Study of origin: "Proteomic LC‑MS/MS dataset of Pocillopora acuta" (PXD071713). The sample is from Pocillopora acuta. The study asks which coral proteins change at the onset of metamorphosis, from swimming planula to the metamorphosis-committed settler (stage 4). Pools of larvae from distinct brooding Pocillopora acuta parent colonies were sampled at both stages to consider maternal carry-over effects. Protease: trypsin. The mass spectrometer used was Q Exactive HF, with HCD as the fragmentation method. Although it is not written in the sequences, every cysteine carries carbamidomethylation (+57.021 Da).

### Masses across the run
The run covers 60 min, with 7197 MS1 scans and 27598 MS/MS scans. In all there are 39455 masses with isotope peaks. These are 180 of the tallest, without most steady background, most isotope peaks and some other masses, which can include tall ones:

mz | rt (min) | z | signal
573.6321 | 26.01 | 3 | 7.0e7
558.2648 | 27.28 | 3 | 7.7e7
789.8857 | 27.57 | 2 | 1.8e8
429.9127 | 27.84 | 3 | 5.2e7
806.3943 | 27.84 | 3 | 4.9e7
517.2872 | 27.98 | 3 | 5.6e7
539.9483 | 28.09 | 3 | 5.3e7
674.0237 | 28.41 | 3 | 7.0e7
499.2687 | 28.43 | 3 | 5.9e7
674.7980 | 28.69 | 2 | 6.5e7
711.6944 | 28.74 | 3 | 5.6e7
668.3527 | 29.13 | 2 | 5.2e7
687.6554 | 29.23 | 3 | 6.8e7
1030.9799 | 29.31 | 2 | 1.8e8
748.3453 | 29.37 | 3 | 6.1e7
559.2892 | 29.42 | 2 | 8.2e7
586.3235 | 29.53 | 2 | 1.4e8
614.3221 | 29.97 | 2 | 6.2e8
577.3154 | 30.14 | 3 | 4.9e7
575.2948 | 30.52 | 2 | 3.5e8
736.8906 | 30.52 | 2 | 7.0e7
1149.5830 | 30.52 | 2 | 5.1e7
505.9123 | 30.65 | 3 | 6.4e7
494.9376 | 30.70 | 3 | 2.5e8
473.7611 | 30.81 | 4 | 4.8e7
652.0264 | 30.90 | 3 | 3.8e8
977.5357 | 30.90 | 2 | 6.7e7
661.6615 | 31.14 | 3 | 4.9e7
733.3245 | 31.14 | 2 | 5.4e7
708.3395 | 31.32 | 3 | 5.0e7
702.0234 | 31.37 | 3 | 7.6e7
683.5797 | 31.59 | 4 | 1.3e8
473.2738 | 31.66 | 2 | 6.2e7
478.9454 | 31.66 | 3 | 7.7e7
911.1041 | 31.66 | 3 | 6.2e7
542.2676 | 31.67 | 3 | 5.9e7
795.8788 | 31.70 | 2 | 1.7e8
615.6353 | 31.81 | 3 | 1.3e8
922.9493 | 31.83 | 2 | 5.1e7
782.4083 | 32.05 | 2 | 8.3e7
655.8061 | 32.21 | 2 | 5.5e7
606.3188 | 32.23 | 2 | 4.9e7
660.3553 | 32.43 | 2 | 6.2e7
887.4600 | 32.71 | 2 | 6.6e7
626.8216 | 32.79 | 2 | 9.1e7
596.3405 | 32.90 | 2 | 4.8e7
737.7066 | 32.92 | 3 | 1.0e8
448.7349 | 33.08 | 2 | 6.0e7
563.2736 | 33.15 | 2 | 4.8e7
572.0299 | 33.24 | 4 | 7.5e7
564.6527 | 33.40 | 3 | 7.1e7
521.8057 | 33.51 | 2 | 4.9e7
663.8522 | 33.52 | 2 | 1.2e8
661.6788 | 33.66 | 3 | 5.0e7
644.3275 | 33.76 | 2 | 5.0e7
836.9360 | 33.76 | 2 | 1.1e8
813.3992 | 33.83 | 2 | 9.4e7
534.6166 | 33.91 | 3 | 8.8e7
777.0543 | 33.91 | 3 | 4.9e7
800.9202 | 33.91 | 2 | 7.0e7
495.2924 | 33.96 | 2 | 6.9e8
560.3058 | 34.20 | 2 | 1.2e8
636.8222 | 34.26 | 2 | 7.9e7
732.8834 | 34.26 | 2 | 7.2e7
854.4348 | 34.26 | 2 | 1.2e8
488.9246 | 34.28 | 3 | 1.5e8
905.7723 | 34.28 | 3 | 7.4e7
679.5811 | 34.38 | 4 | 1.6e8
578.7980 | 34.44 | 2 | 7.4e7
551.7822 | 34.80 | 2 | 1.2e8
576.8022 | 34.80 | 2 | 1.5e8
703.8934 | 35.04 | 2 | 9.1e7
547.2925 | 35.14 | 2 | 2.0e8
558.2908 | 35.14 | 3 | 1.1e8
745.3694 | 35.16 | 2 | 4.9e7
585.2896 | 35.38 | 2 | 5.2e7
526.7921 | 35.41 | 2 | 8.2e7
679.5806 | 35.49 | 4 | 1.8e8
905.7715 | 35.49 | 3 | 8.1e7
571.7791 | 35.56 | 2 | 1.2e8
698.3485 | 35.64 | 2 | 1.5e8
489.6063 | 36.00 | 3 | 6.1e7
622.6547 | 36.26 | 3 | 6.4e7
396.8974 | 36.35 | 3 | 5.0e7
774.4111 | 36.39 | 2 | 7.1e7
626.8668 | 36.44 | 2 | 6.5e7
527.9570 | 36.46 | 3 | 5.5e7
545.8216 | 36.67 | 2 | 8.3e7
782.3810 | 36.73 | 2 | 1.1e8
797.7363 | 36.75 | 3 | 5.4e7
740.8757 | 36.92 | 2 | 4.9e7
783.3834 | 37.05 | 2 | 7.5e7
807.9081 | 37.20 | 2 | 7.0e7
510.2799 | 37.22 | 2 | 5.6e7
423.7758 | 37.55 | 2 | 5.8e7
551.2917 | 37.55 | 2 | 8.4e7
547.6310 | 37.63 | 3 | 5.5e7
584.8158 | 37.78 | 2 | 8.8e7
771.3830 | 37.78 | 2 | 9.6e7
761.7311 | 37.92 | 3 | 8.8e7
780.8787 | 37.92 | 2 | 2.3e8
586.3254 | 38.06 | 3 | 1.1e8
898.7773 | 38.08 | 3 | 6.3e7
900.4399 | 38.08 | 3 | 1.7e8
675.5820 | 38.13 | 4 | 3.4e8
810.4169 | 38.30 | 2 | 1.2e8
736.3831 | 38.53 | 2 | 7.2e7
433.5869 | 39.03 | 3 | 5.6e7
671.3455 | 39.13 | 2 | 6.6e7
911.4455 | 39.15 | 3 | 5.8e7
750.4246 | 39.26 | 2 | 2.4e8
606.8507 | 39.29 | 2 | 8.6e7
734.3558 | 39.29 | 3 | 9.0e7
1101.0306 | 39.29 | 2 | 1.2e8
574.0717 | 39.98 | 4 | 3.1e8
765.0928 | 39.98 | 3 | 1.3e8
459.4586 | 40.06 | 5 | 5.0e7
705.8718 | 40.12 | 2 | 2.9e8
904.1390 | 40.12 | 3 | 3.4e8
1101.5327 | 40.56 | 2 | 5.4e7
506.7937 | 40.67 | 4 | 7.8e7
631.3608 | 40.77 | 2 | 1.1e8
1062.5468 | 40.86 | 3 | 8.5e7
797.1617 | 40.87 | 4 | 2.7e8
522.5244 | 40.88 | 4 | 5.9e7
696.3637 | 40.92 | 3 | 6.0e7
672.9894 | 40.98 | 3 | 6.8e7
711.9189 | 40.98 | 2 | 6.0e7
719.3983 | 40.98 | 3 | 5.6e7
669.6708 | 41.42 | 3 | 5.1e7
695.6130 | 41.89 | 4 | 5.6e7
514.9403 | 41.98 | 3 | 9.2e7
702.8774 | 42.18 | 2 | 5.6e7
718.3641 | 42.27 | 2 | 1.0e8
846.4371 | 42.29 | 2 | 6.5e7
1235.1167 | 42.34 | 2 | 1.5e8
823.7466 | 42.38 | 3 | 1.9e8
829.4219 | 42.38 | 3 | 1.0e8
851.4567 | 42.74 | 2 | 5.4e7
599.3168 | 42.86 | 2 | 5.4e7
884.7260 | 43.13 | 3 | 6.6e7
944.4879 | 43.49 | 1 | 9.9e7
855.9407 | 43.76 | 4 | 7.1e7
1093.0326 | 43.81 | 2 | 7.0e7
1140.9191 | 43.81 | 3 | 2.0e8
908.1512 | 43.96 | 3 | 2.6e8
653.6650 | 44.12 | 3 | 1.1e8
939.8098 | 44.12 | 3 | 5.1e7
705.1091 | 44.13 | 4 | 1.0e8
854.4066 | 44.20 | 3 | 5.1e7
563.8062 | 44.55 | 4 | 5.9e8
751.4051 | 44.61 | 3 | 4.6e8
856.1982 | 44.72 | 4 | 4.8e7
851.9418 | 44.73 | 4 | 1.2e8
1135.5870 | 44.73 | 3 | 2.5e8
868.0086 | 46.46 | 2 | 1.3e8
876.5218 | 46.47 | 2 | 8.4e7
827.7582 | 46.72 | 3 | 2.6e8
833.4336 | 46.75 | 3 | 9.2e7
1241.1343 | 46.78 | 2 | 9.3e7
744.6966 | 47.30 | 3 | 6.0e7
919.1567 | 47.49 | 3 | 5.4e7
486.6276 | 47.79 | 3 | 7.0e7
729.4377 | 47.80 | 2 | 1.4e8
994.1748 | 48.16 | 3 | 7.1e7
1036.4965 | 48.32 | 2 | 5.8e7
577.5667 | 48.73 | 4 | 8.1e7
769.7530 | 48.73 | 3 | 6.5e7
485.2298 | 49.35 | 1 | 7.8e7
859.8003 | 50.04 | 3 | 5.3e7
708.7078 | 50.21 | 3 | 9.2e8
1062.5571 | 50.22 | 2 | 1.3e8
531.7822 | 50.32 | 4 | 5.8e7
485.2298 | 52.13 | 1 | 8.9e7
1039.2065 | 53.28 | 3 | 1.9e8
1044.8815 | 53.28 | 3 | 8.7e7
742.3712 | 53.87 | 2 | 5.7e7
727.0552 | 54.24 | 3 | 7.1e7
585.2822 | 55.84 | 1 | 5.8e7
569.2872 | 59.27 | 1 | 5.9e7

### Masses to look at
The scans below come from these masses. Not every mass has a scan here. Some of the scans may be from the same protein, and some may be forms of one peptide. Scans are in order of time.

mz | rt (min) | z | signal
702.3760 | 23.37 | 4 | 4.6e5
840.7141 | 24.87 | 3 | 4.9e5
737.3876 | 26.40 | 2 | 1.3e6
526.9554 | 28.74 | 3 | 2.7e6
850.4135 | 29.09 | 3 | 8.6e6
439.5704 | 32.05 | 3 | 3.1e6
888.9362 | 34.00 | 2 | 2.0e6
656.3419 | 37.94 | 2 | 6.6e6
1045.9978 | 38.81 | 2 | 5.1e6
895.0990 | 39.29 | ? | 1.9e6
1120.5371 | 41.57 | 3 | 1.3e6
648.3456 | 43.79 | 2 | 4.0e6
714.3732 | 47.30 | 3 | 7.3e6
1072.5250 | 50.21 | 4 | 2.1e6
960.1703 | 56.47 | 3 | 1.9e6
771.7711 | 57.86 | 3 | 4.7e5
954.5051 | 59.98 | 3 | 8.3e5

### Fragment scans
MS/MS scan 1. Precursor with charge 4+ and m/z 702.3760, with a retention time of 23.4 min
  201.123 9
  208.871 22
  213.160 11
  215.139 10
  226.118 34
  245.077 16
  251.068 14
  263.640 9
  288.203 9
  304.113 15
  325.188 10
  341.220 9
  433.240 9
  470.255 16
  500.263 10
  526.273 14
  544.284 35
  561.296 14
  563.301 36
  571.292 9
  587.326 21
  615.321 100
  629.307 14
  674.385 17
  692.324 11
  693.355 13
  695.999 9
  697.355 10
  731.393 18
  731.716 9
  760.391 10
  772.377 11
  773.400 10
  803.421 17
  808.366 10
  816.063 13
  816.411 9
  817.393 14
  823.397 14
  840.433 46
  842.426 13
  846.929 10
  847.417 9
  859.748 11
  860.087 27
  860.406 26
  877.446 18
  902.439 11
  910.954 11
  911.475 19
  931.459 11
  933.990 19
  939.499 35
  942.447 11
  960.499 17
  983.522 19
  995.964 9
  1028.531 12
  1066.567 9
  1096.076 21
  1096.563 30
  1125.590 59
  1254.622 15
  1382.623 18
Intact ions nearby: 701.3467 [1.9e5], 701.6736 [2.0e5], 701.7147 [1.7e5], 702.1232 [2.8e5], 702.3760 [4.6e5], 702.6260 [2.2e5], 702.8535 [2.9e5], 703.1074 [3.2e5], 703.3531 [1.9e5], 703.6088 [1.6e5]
Fragment matches: 433.240 y5, 561.296 y6 +Q, 674.385 y7 +L, 803.421 y8 +E, 1028.531 y10 +PQ, 1125.590 y11 +P, 563.301 y11^2, 1254.622 y12 +E, 760.391 y14^2 +HK, 877.446 y16^2 +FS, 933.990 y17^2 +I, 983.522 y18^2 +V, 1096.076 y20^2 +PQ, 544.284 b5, 615.321 b6 +A, 840.433 b8 +PQ, 939.499 b9 +V, 470.255 b9^2, 201.123 y2-17, 526.273 b5-18, 263.640 b5-18^2, 823.397 b8-17, 587.326 a6, 213.160 internal VI, 226.118 internal PQ, 325.188 internal PQV, 341.220 internal QVI, 500.263 internal FSHK, 693.355 internal PPQELQ
Putative peptide: RASQTAPQVIFSHKEPPQELQGTGAK with an M+1 precursor
Estimated confidence: 0.99
Protein: Arp2/3 complex 34 kDa subunit (pdam_00004478, A0A3M6URT0, Pocillopora damicornis)

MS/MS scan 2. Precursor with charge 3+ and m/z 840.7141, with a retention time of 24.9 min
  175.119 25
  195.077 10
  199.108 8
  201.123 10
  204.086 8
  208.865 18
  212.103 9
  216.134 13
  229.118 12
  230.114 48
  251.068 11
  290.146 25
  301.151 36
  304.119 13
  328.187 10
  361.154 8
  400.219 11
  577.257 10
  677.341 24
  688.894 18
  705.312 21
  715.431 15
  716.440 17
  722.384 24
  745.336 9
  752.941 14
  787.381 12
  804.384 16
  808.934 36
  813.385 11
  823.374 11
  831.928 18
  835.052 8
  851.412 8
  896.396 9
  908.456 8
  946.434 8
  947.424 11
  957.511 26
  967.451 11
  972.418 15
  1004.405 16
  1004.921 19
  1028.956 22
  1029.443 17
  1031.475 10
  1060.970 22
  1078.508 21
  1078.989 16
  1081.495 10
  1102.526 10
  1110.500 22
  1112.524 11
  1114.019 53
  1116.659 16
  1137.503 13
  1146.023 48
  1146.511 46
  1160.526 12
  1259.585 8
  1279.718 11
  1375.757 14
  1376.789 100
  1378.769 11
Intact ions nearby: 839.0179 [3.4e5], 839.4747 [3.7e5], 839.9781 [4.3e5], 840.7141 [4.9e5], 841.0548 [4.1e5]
Fragment matches: 175.119 y1 +R, 290.146 y2 +D, 577.257 y5 +ATD, 705.312 y6 +Q, 804.384 y7 +V, 967.451 y8 +Y, 1060.970 y17^2, 1110.500 y18^2 +V, 1146.023 y19^2 +A, 230.114 b2 +TQ, 301.151 b3 +A, 400.219 b4 +V, 1114.019 y19-64^2, 1137.503 y19-17^2, 212.103 b2-18
Putative peptide: TQAVINYREDESM[Oxidation]YVQATDDR
Estimated confidence: 0.99
Protein: Arp2/3 complex 34 kDa subunit (pdam_00004478, A0A3M6URT0, Pocillopora damicornis)

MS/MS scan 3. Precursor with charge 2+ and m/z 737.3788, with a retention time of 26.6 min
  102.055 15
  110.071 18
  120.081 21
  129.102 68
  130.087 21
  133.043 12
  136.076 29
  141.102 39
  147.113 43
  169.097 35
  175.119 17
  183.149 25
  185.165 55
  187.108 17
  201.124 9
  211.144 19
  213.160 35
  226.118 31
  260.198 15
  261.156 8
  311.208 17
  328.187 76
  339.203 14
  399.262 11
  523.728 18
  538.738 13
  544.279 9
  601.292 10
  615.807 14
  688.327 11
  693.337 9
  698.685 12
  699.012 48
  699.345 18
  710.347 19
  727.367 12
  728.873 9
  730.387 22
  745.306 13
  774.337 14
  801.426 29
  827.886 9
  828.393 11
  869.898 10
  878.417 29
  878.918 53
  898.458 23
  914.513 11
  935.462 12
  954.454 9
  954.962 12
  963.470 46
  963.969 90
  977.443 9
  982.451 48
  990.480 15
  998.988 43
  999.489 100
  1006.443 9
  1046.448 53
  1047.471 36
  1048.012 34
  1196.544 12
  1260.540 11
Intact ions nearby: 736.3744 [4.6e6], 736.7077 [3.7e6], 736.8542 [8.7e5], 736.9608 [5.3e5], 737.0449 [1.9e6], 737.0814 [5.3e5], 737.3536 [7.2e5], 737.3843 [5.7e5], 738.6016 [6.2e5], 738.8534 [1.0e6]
Fragment matches: none made
Putative peptide: unknown

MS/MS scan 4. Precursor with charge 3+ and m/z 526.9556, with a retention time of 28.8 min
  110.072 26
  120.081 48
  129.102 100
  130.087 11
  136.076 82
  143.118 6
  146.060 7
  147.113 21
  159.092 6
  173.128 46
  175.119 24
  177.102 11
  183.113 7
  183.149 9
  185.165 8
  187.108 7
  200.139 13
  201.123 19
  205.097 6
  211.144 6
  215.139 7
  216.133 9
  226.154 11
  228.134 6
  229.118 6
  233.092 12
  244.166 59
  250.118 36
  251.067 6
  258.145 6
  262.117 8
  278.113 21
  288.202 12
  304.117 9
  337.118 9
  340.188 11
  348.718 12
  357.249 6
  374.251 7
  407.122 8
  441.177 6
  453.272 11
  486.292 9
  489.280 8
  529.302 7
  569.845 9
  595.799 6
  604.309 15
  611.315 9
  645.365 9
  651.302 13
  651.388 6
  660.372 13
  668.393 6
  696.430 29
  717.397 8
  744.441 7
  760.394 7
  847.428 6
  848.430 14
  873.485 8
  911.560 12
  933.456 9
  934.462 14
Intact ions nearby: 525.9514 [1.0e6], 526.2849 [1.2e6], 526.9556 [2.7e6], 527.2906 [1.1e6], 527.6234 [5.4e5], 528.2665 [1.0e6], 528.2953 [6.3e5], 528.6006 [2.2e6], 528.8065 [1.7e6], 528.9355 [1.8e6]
Fragment matches: 147.113 y1 +K, 244.166 y2 +P, 357.249 y3 +I, 486.292 y4 +E, 696.430 y6 +PI, 348.718 y6^2, 911.560 y8 +SK, 569.845 y10^2 +NI, 278.113 b2 +NY, 441.177 b3 +Y, 129.102 y1-18, 130.087 y1-17, 226.154 y2-18, 250.118 a2, 340.188 internal PIE, 453.272 internal PIEI, 136.076 immonium Y
Putative peptide: NYYNISKPIEIPK
Estimated confidence: 0.99
Protein: Piwi-like protein 1 (pdam_00014203, A0A3M6V534, Pocillopora damicornis)

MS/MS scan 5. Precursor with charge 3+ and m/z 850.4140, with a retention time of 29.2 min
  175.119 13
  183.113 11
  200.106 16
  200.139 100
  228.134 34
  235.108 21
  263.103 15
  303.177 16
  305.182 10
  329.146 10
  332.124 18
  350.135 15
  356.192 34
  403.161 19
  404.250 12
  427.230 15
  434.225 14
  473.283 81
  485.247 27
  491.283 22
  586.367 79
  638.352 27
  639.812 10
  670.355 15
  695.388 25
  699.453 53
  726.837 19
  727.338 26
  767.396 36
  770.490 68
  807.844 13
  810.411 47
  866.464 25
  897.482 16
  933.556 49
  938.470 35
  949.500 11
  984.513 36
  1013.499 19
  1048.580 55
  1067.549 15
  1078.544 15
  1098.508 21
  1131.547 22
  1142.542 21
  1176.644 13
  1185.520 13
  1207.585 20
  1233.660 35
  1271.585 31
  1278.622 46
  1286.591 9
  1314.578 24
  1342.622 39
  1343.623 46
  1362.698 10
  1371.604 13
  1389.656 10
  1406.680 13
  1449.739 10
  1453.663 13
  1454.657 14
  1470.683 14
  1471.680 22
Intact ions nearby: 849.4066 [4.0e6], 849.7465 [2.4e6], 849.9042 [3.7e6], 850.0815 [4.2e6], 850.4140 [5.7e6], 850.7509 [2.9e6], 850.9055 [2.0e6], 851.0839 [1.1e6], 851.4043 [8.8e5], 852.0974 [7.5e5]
Fragment matches: 175.119 y1 +R, 1207.585 b11, 1278.622 b12 +A, 639.812 b12^2, 1406.680 b13 +Q, 1389.656 b13-17
Putative peptide: EQRPHVQSTSGAQEQ[Deamidated]RPPCLSR
Estimated confidence: 0.25
Other possibilities: EQRPHVQSTSGAQEQRPPCLSR with an M+1 precursor [0.20]; EQRPHVQSTSGAQ[Deamidated]EQRPPCLSR [0.05]; none of these [0.50]
Protein: Piwi-like protein 1 (pdam_00014203, A0A3M6V534, Pocillopora damicornis), if the peptide is right

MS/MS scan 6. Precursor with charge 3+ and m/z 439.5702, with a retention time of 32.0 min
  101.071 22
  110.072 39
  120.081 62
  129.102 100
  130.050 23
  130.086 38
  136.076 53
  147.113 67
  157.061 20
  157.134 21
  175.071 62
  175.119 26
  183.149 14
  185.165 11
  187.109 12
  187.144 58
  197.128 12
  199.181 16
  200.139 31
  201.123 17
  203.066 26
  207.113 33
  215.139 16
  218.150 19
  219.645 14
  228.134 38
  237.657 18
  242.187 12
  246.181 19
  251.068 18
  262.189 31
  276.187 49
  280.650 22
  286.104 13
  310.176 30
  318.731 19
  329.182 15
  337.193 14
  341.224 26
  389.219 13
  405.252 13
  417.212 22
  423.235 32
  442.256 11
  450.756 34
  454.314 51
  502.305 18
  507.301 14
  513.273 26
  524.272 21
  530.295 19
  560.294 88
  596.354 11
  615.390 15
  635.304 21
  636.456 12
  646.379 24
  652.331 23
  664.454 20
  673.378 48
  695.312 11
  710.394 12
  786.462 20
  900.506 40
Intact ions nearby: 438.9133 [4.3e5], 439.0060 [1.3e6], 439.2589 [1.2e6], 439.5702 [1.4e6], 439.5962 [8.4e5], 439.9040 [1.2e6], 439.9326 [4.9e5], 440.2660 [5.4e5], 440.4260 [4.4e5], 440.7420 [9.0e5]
Fragment matches: 175.119 y1 +R, 423.235 y3 +TF, 560.294 y4 +H, 280.650 y4^2, 673.378 y5 +I, 337.193 y5^2, 786.462 y6 +L, 900.506 y7 +N, 450.756 y7^2, 507.301 y8^2 +I, 203.066 b2 +DS, 286.104 b3-18, 175.071 a2, 329.182 internal TIN, 110.072 immonium H, 120.081 immonium F
Putative peptide: DSTINLIHTFR
Estimated confidence: 0.99
Protein: Arp2/3 complex 34 kDa subunit (pdam_00004478, A0A3M6URT0, Pocillopora damicornis)
Likely co-fragmented peptide: LKYPLLSDLNHQIAK (4+), giving 147.113 y1, 218.150 y2, 242.187 b2, 405.252 b3, 502.305 b4, 596.354 y5, 615.390 b5, 710.394 y6

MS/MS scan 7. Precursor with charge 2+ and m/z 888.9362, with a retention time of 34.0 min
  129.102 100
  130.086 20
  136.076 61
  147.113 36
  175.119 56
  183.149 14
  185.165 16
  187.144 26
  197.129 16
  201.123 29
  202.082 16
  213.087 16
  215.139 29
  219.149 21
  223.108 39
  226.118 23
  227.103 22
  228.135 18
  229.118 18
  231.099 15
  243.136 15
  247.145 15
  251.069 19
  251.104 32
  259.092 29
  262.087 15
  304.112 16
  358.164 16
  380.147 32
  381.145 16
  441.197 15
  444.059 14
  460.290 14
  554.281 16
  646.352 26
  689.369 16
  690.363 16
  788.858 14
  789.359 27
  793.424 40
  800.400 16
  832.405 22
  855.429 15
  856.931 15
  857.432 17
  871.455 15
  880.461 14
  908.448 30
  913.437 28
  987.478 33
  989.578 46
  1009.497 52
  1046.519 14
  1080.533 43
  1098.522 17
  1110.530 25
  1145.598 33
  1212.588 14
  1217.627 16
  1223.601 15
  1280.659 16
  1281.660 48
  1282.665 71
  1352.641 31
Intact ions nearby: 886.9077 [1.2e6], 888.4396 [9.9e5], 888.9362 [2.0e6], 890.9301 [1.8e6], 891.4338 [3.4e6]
Fragment matches: 147.113 y1 +K, 1110.530 y9, 1223.601 y10 +I, 832.405 y14^2, 554.281 b5, 913.437 b8 +IDM, 129.102 y1-18, 130.086 y1-17, 1046.519 y9-64, 800.400 y14-64^2, 183.149 a2
Putative peptide: IPDEVIDMVKDEM[Oxidation]VK
Estimated confidence: 0.20
Other possibilities: IPDEVIDM[Oxidation]VKDEMVK [0.15]; DTSSLQEADEERIRK [0.10]; none of these [0.55]
Protein: U6 snRNA-associated Sm-like protein LSm4 (LSM4, A0A3M6UWL3, Pocillopora damicornis), if the peptide is right

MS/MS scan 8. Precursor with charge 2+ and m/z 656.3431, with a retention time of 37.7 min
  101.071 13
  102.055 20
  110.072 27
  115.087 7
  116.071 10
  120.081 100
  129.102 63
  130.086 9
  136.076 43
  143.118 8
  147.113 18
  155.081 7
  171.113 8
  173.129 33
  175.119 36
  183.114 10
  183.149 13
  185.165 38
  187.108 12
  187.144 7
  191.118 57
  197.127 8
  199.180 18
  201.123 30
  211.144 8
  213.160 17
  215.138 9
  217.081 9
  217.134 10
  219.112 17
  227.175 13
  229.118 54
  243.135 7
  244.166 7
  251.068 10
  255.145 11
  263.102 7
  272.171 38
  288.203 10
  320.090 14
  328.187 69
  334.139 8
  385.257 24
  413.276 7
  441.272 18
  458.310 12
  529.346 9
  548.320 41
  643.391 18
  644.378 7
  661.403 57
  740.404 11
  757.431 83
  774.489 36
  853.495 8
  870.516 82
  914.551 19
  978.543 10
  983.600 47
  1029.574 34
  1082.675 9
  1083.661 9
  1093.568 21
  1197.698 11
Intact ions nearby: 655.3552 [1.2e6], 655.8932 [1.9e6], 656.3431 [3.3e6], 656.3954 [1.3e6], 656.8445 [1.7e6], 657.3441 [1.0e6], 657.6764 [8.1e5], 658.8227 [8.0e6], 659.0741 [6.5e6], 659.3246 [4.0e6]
Fragment matches: 175.119 y1 +R, 272.171 y2 +P, 385.257 y3 +L, 548.320 y4 +Y, 661.403 y5 +L, 774.489 y6 +I, 978.543 y8 +GM[Oxidation], 1093.568 y9 +D, 219.112 b2 +AF, 334.139 b3 +D, 255.145 y2-17, 644.378 y5-17, 914.551 y8-64, 1029.574 y9-64, 191.118 a2, 320.090 internal DGM[Oxidation], 120.081 immonium F, 136.076 immonium Y
Putative peptide: AFDGM[Oxidation]ILYLPR
Estimated confidence: 0.99
Protein: Piwi-like protein 1 (pdam_00014203, A0A3M6V534, Pocillopora damicornis)
Likely co-fragmented peptide: IDVLINNAGILR (2+), giving 229.118 b2, 288.203 y2, 328.187 b3, 441.272 b4, 458.310 y4, 529.346 y5, 643.391 y6, 757.431 y7, 870.516 y8, 983.600 y9, 1197.698 y11

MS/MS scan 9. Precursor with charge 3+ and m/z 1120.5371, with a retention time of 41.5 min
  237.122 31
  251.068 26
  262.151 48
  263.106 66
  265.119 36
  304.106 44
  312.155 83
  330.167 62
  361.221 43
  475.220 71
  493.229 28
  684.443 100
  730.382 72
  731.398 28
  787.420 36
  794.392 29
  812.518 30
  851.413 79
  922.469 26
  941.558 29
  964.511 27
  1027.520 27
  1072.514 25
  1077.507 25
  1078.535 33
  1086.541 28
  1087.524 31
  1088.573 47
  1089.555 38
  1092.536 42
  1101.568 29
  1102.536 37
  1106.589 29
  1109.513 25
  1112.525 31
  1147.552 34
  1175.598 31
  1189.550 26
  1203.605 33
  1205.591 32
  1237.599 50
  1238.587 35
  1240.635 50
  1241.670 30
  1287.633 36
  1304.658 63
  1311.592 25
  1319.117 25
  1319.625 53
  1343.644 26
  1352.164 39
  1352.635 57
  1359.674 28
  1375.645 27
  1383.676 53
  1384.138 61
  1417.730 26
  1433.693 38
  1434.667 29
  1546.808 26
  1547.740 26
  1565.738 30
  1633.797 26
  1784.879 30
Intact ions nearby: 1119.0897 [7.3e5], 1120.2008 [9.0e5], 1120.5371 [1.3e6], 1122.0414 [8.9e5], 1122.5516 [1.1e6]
Fragment matches: 262.151 y2 +SR, 361.221 y3 +V, 684.443 y6 +PLL, 941.558 y8 +EQ, 1088.573 y9 +M[Oxidation], 1203.605 y10 +D, 1304.658 y11 +T, 1417.730 y12 +I, 1546.808 y13 +E, 1027.520 y17^2, 1237.599 y20^2 +YQE, 1319.117 y21^2 +Y, 330.167 b3 +DIT, 493.229 b4 +Y, 1287.633 y11-17, 1147.552 y19-17^2, 1205.591 y20-64^2, 312.155 b3-18, 475.220 b4-18, 1319.625 y21^2+i
Putative peptide: DITYVEYYQETYDKEITDM[Oxidation]EQPLLVSR with an M+2 precursor
Estimated confidence: 0.80
Other possibilities: DITYVEYYQ[Deamidated]ETYDKEITDM[Oxidation]EQPLLVSR with an M+1 precursor [0.20]
Protein: Piwi-like protein 1 (pdam_00014203, A0A3M6V534, Pocillopora damicornis)

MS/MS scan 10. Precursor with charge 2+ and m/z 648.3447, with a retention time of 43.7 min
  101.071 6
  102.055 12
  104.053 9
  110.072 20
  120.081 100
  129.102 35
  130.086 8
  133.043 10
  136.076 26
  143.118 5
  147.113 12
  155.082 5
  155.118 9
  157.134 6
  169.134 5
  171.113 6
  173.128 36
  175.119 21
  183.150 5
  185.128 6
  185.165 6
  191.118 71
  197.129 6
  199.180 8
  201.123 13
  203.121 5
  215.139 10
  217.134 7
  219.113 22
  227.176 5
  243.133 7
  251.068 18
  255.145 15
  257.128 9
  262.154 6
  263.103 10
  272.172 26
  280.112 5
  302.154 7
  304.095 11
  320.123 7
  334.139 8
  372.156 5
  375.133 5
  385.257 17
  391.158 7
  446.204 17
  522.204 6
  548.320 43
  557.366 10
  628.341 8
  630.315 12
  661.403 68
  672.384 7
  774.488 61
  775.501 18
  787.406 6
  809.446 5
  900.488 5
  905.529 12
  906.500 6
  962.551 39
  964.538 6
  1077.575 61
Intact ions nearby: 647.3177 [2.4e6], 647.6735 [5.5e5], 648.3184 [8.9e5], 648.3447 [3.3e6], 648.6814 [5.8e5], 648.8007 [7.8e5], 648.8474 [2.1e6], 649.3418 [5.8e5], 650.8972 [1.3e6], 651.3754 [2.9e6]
Compared with scan 8, this peptide measures about 16.00 Da lighter. Recurring here: scan 8's b2, b3, y1, y2, y3, y4, y5 and y6. Moved by the same mass: scan 8's y8 to 962.551, y9 to 1077.575.
Fragment matches: 175.119 y1 +R, 272.172 y2 +P, 385.257 y3 +L, 548.320 y4 +Y, 661.403 y5 +L, 774.488 y6 +I, 905.529 y7 +M, 962.551 y8 +G, 1077.575 y9 +D, 219.113 b2 +AF, 334.139 b3 +D, 391.158 b4 +G, 522.204 b5 +M, 255.145 y2-17, 191.118 a2, 199.180 internal IL-28, 227.176 internal IL, 263.103 internal FD, 302.154 internal GMI, 304.095 internal DGM, 320.123 internal FDG, 104.053 immonium M, 120.081 immonium F, 136.076 immonium Y
Putative peptide: AFDGMILYLPR
Estimated confidence: 0.99
Protein: Piwi-like protein 1 (pdam_00014203, A0A3M6V534, Pocillopora damicornis)

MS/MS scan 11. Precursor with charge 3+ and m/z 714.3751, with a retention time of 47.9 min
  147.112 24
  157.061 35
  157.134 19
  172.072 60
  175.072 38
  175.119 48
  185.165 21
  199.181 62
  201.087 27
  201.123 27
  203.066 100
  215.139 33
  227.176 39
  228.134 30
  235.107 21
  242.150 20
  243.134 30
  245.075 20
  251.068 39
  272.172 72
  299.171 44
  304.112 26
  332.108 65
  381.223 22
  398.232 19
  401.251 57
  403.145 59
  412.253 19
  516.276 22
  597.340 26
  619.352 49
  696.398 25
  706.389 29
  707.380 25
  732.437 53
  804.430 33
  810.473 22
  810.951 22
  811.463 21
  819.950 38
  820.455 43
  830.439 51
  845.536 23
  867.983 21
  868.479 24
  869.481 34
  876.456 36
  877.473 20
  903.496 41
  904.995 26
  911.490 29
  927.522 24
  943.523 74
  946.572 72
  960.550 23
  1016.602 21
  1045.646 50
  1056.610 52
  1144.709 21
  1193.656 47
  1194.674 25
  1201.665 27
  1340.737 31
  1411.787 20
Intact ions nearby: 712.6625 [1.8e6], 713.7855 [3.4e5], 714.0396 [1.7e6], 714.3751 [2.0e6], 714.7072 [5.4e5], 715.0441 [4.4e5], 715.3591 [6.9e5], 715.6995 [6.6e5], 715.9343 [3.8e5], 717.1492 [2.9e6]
Fragment matches: 147.112 y1 +K, 619.352 y5, 732.437 y6 +L, 845.536 y7 +I, 946.572 y8 +T, 1045.646 y9 +V, 1144.709 y10 +V, 810.473 y14^2, 867.983 y15^2 +D, 911.490 y16^2 +S, 172.072 b2 +GN, 868.479 y15^2+i
Putative peptide: GNFSDSLQM[Oxidation]VVTILTTNRK with an M+1 precursor
Estimated confidence: 0.99
Protein: Piwi-like protein 1 (pdam_00014203, A0A3M6V534, Pocillopora damicornis)

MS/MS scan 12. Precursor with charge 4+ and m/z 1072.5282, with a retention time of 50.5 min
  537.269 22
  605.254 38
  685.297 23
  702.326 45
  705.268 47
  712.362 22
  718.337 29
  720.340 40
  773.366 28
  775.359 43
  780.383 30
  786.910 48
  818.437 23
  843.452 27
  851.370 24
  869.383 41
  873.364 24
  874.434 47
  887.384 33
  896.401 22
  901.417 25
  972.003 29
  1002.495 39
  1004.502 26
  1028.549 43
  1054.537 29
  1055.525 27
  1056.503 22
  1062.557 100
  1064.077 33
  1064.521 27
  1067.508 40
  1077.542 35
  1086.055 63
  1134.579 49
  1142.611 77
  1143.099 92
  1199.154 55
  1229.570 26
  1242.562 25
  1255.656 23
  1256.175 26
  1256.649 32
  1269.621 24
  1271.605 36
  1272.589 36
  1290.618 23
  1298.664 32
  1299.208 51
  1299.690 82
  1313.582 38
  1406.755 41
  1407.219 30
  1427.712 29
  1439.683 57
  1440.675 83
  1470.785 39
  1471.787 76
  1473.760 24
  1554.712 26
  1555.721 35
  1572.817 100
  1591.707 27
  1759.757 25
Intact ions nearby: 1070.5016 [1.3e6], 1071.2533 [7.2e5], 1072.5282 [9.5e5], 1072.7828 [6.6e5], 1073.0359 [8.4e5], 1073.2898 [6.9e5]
Fragment matches: 1572.817 y13, 786.910 y13^2, 843.452 y14^2 +L, 972.003 y16^2 +EQ, 1028.549 y17^2 +L, 1086.055 y18^2 +D, 1142.611 y19^2 +I, 1199.154 y20^2 +L, 1299.208 y22^2 +SL, 685.297 b6, 887.384 b8 +TT, 1313.582 b12, 1256.649 y10-17, 1077.542 y18-17^2, 869.383 b8-18, 1759.757 b16-18
Putative peptide: VYGSFMTTPEEAYDVSLLIDLEQLPSDEKEKEELIQK
Estimated confidence: 0.90
Protein: Arp2/3 complex 34 kDa subunit (pdam_00004478, A0A3M6URT0, Pocillopora damicornis)

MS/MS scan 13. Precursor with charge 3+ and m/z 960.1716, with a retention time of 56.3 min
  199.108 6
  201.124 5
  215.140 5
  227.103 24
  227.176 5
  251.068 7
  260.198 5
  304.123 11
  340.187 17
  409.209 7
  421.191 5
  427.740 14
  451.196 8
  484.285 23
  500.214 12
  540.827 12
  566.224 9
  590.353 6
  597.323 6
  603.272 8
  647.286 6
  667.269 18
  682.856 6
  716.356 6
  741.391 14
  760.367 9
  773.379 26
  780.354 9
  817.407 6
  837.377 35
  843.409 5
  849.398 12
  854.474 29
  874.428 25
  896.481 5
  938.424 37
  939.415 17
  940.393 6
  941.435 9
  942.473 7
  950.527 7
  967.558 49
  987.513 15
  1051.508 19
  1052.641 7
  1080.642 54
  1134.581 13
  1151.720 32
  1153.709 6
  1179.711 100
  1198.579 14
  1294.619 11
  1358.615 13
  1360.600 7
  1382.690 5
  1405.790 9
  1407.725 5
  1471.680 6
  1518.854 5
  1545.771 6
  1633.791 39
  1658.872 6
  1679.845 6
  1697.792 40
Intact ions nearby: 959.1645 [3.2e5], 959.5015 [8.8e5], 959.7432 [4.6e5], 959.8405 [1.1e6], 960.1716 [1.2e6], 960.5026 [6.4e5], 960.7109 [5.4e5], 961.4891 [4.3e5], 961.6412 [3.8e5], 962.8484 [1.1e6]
Fragment matches: 451.196 y3 +EM[Oxidation]R, 566.224 y4 +D, 667.269 y5 +T, 780.354 y6 +L, 837.377 y7 +G, 938.424 y8 +T, 1051.508 y9 +L, 1198.579 y10 +F, 1358.615 y11 +C, 1471.680 y12 +L, 1697.792 y14 +PE, 849.398 y14^2, 741.391 b7, 854.474 b8 +L, 427.740 b8^2, 967.558 b9 +L, 484.285 b9^2, 1080.642 b10 +L, 540.827 b10^2, 1179.711 b11 +V, 590.353 b11^2, 1405.790 b13 +PE, 603.272 y5-64, 716.356 y6-64, 773.379 y7-64, 874.428 y8-64, 987.513 y9-64, 1134.581 y10-64, 1294.619 y11-64, 1633.791 y14-64, 950.527 b9-17, 1052.641 a10, 1151.720 a11, 199.108 internal PE-28, 215.140 internal LT, 227.103 internal PE, 227.176 internal LL, 340.187 internal PEL, 421.191 internal LCF, 500.214 internal PELC, 597.323 internal PSGELL, 647.286 internal PELCF, 760.367 internal PELCFL
Putative peptide: TRIPSGELLLVPELCFLTGLTDEM[Oxidation]R with an M+2 precursor
Estimated confidence: 0.99
Protein: Piwi-like protein 1 (pdam_00014203, A0A3M6V534, Pocillopora damicornis)

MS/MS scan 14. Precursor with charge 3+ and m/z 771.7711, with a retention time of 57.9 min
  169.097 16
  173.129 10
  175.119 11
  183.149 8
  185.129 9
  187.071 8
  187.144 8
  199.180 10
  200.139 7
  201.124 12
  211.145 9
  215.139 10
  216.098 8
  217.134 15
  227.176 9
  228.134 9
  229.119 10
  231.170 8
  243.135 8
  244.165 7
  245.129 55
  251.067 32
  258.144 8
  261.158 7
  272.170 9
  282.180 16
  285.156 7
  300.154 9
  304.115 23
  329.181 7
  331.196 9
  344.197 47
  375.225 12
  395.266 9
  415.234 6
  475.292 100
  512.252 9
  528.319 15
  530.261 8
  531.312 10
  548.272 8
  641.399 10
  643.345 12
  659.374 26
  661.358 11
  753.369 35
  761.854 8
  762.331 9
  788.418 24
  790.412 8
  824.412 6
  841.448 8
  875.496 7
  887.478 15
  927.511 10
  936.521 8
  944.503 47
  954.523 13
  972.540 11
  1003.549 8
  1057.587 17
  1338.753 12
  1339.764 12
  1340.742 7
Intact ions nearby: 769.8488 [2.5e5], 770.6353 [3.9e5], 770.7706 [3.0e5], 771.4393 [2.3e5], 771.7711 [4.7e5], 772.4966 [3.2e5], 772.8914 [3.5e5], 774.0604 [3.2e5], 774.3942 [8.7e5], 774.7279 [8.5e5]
Fragment matches: 375.225 y3 +VEK, 531.312 y5 +GV, 659.374 y7 +GA, 788.418 y8 +E, 887.478 y9 +V, 944.503 y10 +G, 1057.587 y11 +L, 1338.753 y14 +PAI, 187.071 b2 +EG, 300.154 b3 +I, 548.272 b5 +FT, 661.358 b6 +L, 972.540 b9 +PTI, 258.144 y2-18, 530.261 b5-18, 643.345 b6-18, 841.448 b8-18, 954.523 b9-18, 228.134 internal AGV, 282.180 internal IPA, 285.156 internal GAGV, 395.266 internal IPAI, 475.292 internal IFTL, 1339.764 y14+i
Putative peptide: EGIFTLPTIPAILGVEGAGVVEK with an M+3 precursor
Estimated confidence: 0.99
Protein: Probable quinone oxidoreductase (PMEA_00010218, A0AAU9VLZ5, Pocillopora meandrina)

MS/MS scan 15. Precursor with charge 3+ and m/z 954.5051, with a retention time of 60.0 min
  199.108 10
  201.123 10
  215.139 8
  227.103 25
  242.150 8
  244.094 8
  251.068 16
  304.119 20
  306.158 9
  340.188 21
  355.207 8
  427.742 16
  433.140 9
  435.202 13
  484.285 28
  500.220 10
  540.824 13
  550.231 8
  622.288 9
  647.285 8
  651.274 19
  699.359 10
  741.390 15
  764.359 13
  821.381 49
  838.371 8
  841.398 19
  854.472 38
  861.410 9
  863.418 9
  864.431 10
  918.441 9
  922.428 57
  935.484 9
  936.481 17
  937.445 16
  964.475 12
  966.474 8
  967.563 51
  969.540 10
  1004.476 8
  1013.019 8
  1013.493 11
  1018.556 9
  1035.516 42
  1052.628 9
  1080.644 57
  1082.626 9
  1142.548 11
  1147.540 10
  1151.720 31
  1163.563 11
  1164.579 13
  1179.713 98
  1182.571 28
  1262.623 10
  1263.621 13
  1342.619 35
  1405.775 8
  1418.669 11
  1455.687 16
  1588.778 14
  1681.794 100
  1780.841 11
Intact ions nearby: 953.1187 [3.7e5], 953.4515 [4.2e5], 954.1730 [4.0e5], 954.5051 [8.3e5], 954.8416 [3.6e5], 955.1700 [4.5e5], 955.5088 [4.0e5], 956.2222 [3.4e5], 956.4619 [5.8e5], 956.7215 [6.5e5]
Fragment matches: 306.158 y2 +MR, 435.202 y3 +E, 550.231 y4 +D, 651.274 y5 +T, 764.359 y6 +L, 821.381 y7 +G, 922.428 y8 +T, 1035.516 y9 +L, 1182.571 y10 +F, 1342.619 y11 +C, 1455.687 y12 +L, 1681.794 y14 +PE, 841.398 y14^2, 1780.841 y15 +V, 741.390 b7, 854.472 b8 +L, 427.742 b8^2, 967.563 b9 +L, 484.285 b9^2, 1080.644 b10 +L, 540.824 b10^2, 1179.713 b11 +V, 1164.579 y10-18, 1151.720 a11, 199.108 internal PE-28, 215.139 internal LT, 227.103 internal PE, 340.188 internal PEL, 500.220 internal PELC, 647.285 internal PELCF
Putative peptide: TRIPSGELLLVPELCFLTGLTDEMR with an M+1 precursor
Estimated confidence: 0.99
Protein: Piwi-like protein 1 (pdam_00014203, A0A3M6V534, Pocillopora damicornis)

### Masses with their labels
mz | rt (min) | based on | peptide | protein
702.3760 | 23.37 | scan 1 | RASQTAPQVIFSHKEPPQELQGTGAK with an M+1 precursor | Arp2/3 complex 34 kDa subunit (A0A3M6URT0)
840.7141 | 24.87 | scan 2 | TQAVINYREDESM[Oxidation]YVQATDDR | Arp2/3 complex 34 kDa subunit (A0A3M6URT0)
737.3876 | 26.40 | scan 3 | unlabelled | -
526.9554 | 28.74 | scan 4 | NYYNISKPIEIPK | Piwi-like protein 1 (A0A3M6V534)
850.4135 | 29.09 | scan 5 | EQRPHVQSTSGAQEQ[Deamidated]RPPCLSR (only a guess) | Piwi-like protein 1 (A0A3M6V534), if the peptide is right
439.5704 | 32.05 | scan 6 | DSTINLIHTFR | Arp2/3 complex 34 kDa subunit (A0A3M6URT0)
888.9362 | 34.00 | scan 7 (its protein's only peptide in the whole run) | IPDEVIDMVKDEM[Oxidation]VK (only a guess) | LSM4, if the peptide is right (rests on one peptide)
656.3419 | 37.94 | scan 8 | AFDGM[Oxidation]ILYLPR | Piwi-like protein 1 (A0A3M6V534)
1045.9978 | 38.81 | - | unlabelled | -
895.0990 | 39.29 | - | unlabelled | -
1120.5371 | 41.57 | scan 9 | DITYVEYYQETYDKEITDM[Oxidation]EQPLLVSR with an M+2 precursor (uncertain) | Piwi-like protein 1 (A0A3M6V534)
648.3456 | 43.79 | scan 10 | AFDGMILYLPR | Piwi-like protein 1 (A0A3M6V534)
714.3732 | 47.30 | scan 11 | GNFSDSLQM[Oxidation]VVTILTTNRK with an M+1 precursor | Piwi-like protein 1 (A0A3M6V534)
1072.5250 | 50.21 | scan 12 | VYGSFMTTPEEAYDVSLLIDLEQLPSDEKEKEELIQK | Arp2/3 complex 34 kDa subunit (A0A3M6URT0)
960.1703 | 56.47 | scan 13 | TRIPSGELLLVPELCFLTGLTDEM[Oxidation]R with an M+2 precursor | Piwi-like protein 1 (A0A3M6V534)
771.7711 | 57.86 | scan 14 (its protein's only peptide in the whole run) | EGIFTLPTIPAILGVEGAGVVEK with an M+3 precursor | Probable quinone oxidoreductase (A0AAU9VLZ5) (rests on one peptide)
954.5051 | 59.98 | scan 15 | TRIPSGELLLVPELCFLTGLTDEMR with an M+1 precursor | Piwi-like protein 1 (A0A3M6V534)

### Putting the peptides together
- Scans 1, 2, 6 and 12: 4 peptides of Arp2/3 complex 34 kDa subunit (pdam_00004478, A0A3M6URT0, Pocillopora damicornis). These scans cover residues 75-111, 139-159, 189-214 and 237-247 of its 460 residues.
- Scans 4, 8, 9, 10, 11, 13 and 15: 5 peptides of Piwi-like protein 1 (pdam_00014203, A0A3M6V534, Pocillopora damicornis). These scans cover residues 162-172, 231-243, 343-369, 378-402 and 553-571 of its 814 residues. Scan 5 may belong here too.